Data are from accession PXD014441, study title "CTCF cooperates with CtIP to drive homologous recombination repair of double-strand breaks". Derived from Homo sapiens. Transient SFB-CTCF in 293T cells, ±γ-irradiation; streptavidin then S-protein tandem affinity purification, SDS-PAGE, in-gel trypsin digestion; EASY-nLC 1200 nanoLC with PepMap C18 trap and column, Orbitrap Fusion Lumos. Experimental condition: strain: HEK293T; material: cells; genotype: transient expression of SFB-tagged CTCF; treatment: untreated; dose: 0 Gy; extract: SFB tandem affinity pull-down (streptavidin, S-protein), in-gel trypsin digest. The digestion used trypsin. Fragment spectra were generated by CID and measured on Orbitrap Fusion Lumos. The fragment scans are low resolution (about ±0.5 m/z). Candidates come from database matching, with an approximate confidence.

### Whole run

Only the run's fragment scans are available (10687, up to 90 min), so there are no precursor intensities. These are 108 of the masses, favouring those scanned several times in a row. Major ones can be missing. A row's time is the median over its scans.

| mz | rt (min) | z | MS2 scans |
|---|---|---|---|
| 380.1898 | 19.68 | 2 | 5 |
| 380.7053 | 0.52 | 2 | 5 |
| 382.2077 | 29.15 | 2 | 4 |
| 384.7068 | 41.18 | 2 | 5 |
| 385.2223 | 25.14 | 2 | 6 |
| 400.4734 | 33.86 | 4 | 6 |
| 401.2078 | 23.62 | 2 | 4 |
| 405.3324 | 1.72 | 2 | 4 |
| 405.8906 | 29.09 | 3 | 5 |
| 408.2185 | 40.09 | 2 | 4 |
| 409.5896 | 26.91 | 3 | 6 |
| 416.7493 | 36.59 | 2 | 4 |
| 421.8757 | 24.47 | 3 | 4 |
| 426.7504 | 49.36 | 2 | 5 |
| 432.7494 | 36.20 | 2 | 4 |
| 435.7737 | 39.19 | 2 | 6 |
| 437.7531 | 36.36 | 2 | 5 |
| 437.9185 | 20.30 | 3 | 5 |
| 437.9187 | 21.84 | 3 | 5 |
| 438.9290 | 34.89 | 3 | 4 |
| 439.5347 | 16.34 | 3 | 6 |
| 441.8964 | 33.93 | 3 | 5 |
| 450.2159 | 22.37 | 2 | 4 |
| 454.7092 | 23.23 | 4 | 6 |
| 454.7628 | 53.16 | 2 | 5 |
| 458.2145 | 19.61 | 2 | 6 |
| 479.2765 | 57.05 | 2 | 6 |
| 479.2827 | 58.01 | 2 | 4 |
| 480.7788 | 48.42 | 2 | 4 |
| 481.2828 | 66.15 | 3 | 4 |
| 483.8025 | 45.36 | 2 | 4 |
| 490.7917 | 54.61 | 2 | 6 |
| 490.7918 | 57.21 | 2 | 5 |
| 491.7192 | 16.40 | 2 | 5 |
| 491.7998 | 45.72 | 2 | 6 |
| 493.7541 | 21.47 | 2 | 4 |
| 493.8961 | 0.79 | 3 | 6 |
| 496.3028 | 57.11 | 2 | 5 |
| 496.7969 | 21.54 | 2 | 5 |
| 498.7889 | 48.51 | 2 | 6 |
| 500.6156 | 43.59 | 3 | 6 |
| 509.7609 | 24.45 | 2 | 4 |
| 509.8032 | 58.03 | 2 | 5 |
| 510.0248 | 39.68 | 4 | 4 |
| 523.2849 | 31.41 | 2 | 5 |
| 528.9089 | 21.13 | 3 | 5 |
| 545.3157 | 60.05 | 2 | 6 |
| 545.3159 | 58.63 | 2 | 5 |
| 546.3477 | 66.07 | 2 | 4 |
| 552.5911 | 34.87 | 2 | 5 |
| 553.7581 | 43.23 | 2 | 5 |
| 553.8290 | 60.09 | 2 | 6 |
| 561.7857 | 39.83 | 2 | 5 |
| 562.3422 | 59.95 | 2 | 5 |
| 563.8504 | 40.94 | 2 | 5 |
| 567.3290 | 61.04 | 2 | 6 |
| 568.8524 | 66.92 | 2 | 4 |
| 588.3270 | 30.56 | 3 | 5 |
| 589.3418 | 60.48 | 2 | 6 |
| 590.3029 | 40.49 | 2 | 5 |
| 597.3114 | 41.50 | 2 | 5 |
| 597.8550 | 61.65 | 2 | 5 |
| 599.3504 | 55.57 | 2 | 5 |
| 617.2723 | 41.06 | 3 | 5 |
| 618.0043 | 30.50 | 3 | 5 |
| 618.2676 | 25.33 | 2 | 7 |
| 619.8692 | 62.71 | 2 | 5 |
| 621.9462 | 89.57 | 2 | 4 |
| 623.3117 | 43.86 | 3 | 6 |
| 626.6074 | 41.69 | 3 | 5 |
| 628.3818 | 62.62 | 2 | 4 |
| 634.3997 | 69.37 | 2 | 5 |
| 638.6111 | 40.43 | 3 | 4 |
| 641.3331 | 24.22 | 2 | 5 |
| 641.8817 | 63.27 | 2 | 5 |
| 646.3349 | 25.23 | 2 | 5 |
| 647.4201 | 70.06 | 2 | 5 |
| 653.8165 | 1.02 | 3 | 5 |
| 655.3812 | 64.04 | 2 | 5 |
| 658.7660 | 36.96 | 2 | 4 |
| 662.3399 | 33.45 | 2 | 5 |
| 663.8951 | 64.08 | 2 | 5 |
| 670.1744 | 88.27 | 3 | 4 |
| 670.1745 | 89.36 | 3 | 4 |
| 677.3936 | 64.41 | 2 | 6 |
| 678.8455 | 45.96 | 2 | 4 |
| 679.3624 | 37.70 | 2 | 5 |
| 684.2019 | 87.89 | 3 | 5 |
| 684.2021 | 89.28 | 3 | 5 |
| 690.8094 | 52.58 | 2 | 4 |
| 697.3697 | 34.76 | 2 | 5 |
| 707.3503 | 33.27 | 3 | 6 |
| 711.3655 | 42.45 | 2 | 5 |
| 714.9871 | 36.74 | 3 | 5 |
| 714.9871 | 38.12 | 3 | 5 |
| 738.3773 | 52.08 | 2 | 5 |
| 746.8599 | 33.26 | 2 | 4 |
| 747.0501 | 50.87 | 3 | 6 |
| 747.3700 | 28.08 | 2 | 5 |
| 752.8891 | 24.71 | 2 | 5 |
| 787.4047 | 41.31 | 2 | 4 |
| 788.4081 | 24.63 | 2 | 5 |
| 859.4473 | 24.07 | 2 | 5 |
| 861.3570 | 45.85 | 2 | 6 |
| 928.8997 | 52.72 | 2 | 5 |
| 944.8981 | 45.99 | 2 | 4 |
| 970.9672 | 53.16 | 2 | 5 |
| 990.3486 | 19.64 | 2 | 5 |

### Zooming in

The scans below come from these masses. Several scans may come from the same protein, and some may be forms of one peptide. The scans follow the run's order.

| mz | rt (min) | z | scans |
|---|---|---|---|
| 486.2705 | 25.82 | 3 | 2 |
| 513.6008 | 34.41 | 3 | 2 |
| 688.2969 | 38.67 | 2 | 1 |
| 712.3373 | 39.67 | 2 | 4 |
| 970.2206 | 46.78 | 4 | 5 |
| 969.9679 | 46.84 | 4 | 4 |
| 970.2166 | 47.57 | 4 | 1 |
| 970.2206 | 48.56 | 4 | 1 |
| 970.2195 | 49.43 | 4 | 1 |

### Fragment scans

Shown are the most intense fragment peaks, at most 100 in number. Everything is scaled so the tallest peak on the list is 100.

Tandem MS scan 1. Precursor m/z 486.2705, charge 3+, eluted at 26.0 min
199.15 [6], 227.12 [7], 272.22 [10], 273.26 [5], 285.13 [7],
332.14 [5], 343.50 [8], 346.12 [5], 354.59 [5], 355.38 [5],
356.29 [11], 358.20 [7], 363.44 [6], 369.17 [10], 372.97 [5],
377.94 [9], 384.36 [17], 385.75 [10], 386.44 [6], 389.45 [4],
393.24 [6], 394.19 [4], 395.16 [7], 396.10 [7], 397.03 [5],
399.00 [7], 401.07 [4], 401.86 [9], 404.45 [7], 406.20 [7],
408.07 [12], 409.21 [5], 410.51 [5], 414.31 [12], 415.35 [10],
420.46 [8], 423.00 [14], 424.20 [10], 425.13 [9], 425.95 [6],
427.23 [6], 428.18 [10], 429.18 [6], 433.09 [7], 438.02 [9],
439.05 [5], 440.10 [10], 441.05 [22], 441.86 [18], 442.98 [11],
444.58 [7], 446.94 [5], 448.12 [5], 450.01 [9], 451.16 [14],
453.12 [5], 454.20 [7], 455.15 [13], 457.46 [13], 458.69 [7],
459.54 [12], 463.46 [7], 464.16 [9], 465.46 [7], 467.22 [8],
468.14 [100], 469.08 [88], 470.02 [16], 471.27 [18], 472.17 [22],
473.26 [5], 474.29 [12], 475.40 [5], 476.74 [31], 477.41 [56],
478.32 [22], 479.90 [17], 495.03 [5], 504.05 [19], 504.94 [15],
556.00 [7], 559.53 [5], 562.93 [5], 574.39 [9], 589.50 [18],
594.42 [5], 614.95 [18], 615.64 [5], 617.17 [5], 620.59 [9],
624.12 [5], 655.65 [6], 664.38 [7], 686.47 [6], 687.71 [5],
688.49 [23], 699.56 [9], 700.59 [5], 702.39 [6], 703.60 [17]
Annotation: b(3) (285.13) | y(3) (346.12) | b(4)-NH3 (369.17) | b(10)-H2O++ (468.14) | y(10)++ (472.17) | b(10)++ (477.41) | b(7) (686.47)
ID: NAVTKTAGPIASAQK
Certainty: 85%
Source protein: Microtubule-associated protein 4 (MAP4, P27816)

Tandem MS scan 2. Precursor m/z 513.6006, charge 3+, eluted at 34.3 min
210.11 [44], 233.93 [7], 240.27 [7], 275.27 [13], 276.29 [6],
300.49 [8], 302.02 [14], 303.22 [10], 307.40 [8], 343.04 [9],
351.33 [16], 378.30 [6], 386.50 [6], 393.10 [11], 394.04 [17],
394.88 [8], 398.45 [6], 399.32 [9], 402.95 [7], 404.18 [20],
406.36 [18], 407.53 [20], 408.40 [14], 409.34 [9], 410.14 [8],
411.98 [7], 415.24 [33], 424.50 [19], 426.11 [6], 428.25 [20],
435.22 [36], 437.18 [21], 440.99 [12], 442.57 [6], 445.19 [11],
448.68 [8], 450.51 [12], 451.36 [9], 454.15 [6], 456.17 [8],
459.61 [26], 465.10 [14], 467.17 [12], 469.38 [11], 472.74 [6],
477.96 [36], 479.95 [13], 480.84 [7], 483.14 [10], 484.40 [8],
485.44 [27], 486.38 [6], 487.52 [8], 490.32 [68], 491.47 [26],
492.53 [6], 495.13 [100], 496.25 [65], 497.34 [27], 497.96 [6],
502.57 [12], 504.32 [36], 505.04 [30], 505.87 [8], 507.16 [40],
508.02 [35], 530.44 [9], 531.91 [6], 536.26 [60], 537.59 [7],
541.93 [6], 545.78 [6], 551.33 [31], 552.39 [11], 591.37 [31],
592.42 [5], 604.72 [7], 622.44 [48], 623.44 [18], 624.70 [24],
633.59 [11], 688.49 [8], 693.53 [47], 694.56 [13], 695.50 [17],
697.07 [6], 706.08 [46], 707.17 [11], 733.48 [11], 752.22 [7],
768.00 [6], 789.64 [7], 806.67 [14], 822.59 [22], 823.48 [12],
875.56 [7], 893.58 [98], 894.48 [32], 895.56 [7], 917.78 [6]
Annotation: b(8)++ (477.96) | b(9)-H3PO4++ (485.44) | y(8)++ (495.13) | b(5) (551.33) | y(12)++ (706.08) | y(6) (752.22)
ID: KPLPDHVS[Phospho]IVEPK
Certainty: 30%
Source protein: Small ribosomal subunit protein uS3 (RPS3, P23396), if the peptide is right

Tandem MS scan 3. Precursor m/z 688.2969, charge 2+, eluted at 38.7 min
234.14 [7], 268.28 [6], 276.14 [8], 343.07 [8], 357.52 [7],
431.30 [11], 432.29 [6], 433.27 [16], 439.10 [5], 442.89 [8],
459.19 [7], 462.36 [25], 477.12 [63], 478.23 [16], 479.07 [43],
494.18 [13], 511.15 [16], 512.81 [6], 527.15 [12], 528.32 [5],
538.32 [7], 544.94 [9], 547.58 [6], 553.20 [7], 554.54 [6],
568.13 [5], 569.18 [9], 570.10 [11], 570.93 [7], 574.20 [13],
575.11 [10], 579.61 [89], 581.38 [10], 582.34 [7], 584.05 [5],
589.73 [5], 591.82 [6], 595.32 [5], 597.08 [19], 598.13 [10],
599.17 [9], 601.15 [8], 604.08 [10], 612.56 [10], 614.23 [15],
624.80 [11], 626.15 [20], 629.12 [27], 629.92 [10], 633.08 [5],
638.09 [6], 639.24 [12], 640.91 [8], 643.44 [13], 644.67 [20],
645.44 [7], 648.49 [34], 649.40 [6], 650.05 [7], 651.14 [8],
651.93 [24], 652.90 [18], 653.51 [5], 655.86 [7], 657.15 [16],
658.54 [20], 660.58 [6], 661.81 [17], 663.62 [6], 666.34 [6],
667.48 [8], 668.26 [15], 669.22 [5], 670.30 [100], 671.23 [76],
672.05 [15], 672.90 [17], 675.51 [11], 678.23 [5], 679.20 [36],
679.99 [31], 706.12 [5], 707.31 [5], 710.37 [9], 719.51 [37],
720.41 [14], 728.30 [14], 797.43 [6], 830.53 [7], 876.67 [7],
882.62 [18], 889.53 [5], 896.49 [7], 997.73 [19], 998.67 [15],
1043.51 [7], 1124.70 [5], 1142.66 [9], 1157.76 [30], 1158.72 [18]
Annotation: y(2) (234.14) | y(4) (462.36) | b(4) (494.18) | y(10)++ (579.61) | b(5)-H2O (639.24) | y(6) (648.49) | y(6) M+1 (649.40) | b(5) (657.15) | precursor-H2O++ (679.20) | b(6)-H2O (710.37) | y(7) (719.51) | y(7) M+1 (720.41) | b(6) (728.30) | b(7)-H2O (797.43) | y(8) (882.62) | b(8)-H2O (896.49) | y(9) (997.73) | y(9) M+1 (998.67) | b(9) (1043.51) | b(10)-H2O (1124.70) | b(10) (1142.66) | y(10) (1157.76) | y(10) M+1 (1158.72)
ID: SMC[Carbamidomethyl]DYASVEVSK
Certainty: 99%
Source protein: Transcriptional repressor CTCF (CTCF, P49711)

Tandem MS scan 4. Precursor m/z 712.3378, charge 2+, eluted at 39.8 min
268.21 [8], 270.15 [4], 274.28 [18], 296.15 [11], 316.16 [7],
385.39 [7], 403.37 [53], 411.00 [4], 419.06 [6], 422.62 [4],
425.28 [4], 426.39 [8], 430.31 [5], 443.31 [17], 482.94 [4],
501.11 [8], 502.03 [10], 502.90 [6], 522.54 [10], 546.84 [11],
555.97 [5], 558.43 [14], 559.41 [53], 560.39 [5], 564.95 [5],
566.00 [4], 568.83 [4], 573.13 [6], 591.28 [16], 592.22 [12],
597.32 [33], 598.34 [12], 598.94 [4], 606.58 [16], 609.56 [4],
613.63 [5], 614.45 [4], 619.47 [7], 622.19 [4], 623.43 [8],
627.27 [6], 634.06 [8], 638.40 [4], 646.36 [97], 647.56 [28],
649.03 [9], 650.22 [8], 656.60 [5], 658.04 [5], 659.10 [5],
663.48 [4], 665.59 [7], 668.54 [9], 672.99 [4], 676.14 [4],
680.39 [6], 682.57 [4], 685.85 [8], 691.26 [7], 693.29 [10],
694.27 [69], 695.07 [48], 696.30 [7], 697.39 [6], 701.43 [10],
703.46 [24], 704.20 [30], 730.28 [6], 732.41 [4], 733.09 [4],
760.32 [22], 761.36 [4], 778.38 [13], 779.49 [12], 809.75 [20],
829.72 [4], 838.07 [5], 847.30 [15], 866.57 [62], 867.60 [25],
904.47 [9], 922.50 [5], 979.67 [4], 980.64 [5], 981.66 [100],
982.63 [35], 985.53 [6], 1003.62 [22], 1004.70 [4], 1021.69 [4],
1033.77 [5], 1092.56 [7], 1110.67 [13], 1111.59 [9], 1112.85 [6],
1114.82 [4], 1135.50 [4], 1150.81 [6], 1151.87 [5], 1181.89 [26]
Annotation: y(2) (274.28) | y(3)-H2O (385.39) | y(3) (403.37) | b(4)-H2O (425.28) | b(4) (443.31) | y(10)-H2O++ (546.84) | b(5) (558.43) | y(5) (559.41) | y(5) M+1 (560.39) | b(6)-H2O (597.32) | b(6)-H2O M+1 (598.34) | y(6) (646.36) | precursor-H2O++ (703.46) | b(7) (778.38) | y(8) (866.57) | y(8) M+1 (867.60) | b(9)-H2O (904.47) | b(9) (922.50) | y(9) (981.66) | y(9) M+1 (982.63) | b(10)-H2O (1003.62) | b(10)-H2O M+1 (1004.70) | b(10) (1021.69) | y(10)-H2O (1092.56) | y(10) (1110.67) | y(10) M+1 (1111.59)
ID: ELAEDGYSGVEVR
Certainty: 99%
Source protein: Small ribosomal subunit protein uS3 (RPS3, P23396)

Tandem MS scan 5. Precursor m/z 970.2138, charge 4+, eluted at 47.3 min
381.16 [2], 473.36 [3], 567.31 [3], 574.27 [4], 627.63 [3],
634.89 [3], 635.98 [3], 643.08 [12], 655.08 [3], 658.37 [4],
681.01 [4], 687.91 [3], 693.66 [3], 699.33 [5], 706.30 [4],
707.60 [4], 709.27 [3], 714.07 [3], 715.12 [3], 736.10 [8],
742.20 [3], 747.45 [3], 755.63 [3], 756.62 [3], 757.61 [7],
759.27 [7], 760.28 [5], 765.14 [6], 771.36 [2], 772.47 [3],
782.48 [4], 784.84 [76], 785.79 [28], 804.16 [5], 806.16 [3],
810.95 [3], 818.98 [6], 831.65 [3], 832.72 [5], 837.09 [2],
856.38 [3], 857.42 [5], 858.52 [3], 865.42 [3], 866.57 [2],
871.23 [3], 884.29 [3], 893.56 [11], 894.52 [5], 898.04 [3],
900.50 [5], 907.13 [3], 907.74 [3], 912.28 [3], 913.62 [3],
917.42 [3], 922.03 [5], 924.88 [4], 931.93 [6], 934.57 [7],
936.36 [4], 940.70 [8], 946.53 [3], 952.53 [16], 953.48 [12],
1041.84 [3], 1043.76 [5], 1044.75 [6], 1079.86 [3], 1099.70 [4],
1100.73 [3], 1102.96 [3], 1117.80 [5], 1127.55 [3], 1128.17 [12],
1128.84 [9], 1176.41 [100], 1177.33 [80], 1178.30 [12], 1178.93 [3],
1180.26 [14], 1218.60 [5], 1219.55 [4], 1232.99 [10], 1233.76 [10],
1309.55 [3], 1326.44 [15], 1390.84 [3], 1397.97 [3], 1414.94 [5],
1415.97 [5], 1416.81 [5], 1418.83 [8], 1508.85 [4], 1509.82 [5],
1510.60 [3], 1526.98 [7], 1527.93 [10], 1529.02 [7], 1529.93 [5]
Annotation: b(13)++ (643.08) | y(20)+++ (784.84) | b(9) (857.42) | b(9) M+1 (858.52) | y(15)++ (893.56) | y(8) (946.53) | b(10)-H2O (952.53) | y(19)++ (1128.17) | y(20)++ (1176.41) | y(21)++ (1232.99) | y(23)++ (1326.44)
ID: VGANGEVETLEQGELPPQEDPSWQ[Deamidated]KDPDYQPPAKK
Certainty: 60%
Runners-up: VGANGEVETLEQGELPPQEDPSWQKDPDYQ[Deamidated]PPAKK 15%
The peaks do not settle the modification site.
Source protein: Transcriptional repressor CTCF (CTCF, P49711), if the peptide is right

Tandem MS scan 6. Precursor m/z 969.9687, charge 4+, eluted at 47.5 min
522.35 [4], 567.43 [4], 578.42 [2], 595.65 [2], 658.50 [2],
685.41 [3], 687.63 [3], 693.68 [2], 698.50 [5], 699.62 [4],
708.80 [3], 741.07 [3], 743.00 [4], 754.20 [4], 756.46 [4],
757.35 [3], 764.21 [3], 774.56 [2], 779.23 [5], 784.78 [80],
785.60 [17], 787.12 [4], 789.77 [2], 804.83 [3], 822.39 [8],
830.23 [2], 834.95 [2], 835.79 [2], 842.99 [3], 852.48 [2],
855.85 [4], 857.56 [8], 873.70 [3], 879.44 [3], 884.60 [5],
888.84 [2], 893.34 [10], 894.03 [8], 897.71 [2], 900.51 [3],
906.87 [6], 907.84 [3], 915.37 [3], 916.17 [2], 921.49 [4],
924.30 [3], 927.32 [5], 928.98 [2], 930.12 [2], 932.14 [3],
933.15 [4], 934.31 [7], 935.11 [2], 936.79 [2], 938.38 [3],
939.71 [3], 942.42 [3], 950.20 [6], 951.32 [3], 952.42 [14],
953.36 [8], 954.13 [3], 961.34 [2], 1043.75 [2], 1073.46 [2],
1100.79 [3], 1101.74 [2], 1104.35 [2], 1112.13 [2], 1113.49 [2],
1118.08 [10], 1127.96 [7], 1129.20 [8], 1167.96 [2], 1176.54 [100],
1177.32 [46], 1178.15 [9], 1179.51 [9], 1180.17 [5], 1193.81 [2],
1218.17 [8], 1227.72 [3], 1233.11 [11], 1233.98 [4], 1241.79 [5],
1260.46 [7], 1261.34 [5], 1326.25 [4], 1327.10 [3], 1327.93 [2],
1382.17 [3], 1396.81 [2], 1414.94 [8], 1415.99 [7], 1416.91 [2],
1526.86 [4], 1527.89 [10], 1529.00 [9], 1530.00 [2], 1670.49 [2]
Annotation: b(8) (756.46) | y(20)+++ (784.78) | y(21)+++ (822.39) | y(15)++ (893.34) | b(10)-H2O (952.42) | b(10)-H2O M+1 (953.36) | y(20)++ (1176.54) | y(31)+++ (1179.51) | b(12) (1227.72) | y(21)++ (1233.11) | b(15) (1526.86)
ID: VGANGEVETLEQGELPPQEDPSWQKDPDYQPPAKK
Certainty: 90%
Source protein: Transcriptional repressor CTCF (CTCF, P49711)

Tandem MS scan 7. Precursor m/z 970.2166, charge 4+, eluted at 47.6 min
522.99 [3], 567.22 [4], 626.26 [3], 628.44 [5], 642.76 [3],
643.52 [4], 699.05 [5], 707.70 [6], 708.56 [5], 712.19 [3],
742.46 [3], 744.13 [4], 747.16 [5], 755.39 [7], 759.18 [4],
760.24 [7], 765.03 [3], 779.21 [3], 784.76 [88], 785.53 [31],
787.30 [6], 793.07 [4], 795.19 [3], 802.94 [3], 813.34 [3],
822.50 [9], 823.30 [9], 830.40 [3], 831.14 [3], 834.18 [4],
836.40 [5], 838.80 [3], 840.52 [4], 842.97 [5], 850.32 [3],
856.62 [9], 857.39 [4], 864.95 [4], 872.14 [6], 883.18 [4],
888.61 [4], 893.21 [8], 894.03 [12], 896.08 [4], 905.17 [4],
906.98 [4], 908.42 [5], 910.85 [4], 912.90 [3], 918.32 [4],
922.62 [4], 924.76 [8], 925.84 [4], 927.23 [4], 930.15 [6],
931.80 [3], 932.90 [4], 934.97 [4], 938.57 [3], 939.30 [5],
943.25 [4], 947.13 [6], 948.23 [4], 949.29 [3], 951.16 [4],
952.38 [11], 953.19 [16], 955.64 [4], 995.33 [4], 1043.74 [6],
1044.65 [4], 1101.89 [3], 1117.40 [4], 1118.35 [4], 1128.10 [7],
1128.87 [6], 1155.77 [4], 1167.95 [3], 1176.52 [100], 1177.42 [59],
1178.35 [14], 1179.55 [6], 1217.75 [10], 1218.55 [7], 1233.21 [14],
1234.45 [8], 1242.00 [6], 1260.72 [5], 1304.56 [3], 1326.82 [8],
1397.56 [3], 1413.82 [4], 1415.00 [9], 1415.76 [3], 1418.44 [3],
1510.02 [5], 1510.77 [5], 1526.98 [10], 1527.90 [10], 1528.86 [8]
Annotation: y(20)+++ (784.76) | y(21)+++ (822.50) | b(18)++ (924.76) | b(10)-H2O (952.38) | y(20)++ (1176.52) | y(32)+++ (1217.75) | y(21)++ (1233.21) | b(15) (1526.98) | b(15) M+1 (1527.90)
ID: VGANGEVETLEQGELPPQEDPSWQ[Deamidated]KDPDYQPPAKK
Certainty: 45%
Runners-up: VGANGEVETLEQGELPPQEDPSWQKDPDYQ[Deamidated]PPAKK 25%; VGANGEVETLEQGELPPQ[Deamidated]EDPSWQKDPDYQPPAKK 5%
The peaks do not settle the modification site.
Source protein: Transcriptional repressor CTCF (CTCF, P49711), if the peptide is right

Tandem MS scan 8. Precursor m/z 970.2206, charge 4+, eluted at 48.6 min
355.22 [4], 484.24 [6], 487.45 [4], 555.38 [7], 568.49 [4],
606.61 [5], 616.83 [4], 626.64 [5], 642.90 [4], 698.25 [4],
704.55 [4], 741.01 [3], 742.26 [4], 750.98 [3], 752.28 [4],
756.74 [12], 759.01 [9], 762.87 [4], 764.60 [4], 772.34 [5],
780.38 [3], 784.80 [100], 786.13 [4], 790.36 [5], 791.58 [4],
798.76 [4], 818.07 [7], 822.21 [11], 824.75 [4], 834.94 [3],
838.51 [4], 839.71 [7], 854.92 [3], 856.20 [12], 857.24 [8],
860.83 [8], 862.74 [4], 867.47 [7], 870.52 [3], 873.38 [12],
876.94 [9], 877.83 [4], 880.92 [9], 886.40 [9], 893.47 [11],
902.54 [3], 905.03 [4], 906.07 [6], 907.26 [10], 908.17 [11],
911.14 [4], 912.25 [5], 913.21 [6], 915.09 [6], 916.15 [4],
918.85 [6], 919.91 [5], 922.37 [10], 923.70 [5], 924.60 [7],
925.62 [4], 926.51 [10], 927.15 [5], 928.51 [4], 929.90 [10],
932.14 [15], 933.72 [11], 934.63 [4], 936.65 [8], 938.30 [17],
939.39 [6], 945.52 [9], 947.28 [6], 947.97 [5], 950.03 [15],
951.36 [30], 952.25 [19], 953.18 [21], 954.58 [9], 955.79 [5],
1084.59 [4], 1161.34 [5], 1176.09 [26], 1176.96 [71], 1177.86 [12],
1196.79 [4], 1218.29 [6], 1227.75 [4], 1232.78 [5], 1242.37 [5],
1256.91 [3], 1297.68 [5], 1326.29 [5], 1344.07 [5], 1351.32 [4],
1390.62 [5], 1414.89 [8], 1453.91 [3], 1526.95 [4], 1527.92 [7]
Annotation: y(20)+++ (784.80) | y(21)+++ (822.21) | b(17)++ (860.83) | y(8)-H2O (928.51) | y(20)++ (1176.09) | y(12) (1414.89)
ID: VGANGEVETLEQGELPPQEDPSWQKDPDYQPPAKK as its M+1 isotope
Certainty: 55%
Runners-up: VGANGEVETLEQGELPPQEDPSWQKDPDYQ[Deamidated]PPAKK 10%; VGANGEVETLEQGELPPQEDPSWQ[Deamidated]KDPDYQPPAKK 5%
Source protein: Transcriptional repressor CTCF (CTCF, P49711), if the peptide is right

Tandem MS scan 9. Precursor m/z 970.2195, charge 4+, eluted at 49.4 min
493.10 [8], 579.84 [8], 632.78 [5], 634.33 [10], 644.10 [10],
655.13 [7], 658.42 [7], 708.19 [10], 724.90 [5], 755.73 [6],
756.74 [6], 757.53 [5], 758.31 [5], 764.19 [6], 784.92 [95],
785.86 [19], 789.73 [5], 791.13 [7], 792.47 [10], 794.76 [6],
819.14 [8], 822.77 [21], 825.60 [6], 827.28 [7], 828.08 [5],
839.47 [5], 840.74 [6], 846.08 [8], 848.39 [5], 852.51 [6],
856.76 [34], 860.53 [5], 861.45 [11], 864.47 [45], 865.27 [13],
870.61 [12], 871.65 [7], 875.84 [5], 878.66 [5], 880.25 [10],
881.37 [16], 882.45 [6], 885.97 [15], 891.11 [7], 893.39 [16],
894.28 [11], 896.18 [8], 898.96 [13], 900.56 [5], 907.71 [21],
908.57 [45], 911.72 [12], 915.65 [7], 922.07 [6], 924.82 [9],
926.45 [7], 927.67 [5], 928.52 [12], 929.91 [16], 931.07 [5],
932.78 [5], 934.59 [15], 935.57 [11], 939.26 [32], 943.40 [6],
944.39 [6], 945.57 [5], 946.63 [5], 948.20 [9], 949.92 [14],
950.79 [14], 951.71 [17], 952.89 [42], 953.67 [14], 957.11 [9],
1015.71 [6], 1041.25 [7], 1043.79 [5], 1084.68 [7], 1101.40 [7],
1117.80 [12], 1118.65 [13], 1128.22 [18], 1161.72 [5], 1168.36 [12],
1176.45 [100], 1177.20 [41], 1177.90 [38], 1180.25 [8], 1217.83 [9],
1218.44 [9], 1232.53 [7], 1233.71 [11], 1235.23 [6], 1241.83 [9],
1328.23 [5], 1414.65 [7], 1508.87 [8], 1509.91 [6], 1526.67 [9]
Annotation: y(10)++ (579.84) | y(11)++ (644.10) | b(9)-H2O (839.47) | b(18)++ (924.82) | y(8)-H2O (928.52) | y(8) (946.63) | y(19)-H2O++ (1118.65) | y(20)++ (1176.45) | y(12) (1414.65) | b(15) (1526.67)
ID: VGANGEVETLEQGELPPQEDPSWQKDPDYQPPAKK as its M+1 isotope
Certainty: 65%
Runners-up: VGANGEVETLEQGELPPQEDPSWQ[Deamidated]KDPDYQPPAKK 15%
The extra dalton could be deamidation or an isotope peak.
Source protein: Transcriptional repressor CTCF (CTCF, P49711), if the peptide is right

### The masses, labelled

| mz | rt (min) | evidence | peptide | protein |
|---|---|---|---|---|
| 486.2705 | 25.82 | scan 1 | NAVTKTAGPIASAQK | MAP4 |
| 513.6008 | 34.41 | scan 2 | KPLPDHVS[Phospho]IVEPK (only a guess) | RPS3, if the peptide is right |
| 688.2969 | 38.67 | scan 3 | SMC[Carbamidomethyl]DYASVEVSK | CTCF |
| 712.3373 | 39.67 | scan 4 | ELAEDGYSGVEVR | RPS3 |
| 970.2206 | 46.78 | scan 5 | VGANGEVETLEQGELPPQEDPSWQ[Deamidated]KDPDYQPPAKK (uncertain) | CTCF, if the peptide is right |
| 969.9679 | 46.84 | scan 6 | VGANGEVETLEQGELPPQEDPSWQKDPDYQPPAKK | CTCF |
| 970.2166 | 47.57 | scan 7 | VGANGEVETLEQGELPPQEDPSWQ[Deamidated]KDPDYQPPAKK (only a guess) | CTCF, if the peptide is right |
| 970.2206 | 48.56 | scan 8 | VGANGEVETLEQGELPPQEDPSWQKDPDYQPPAKK as its M+1 isotope (uncertain) | CTCF, if the peptide is right |
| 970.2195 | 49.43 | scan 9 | VGANGEVETLEQGELPPQEDPSWQKDPDYQPPAKK as its M+1 isotope (uncertain) | CTCF, if the peptide is right |

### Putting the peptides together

- Scans 3 and 6: 2 peptides of Transcriptional repressor CTCF (CTCF, P49711). These scans cover residues 169-203 and 354-365 of its 727 residues. Scans 5, 7, 8 and 9 may belong here too.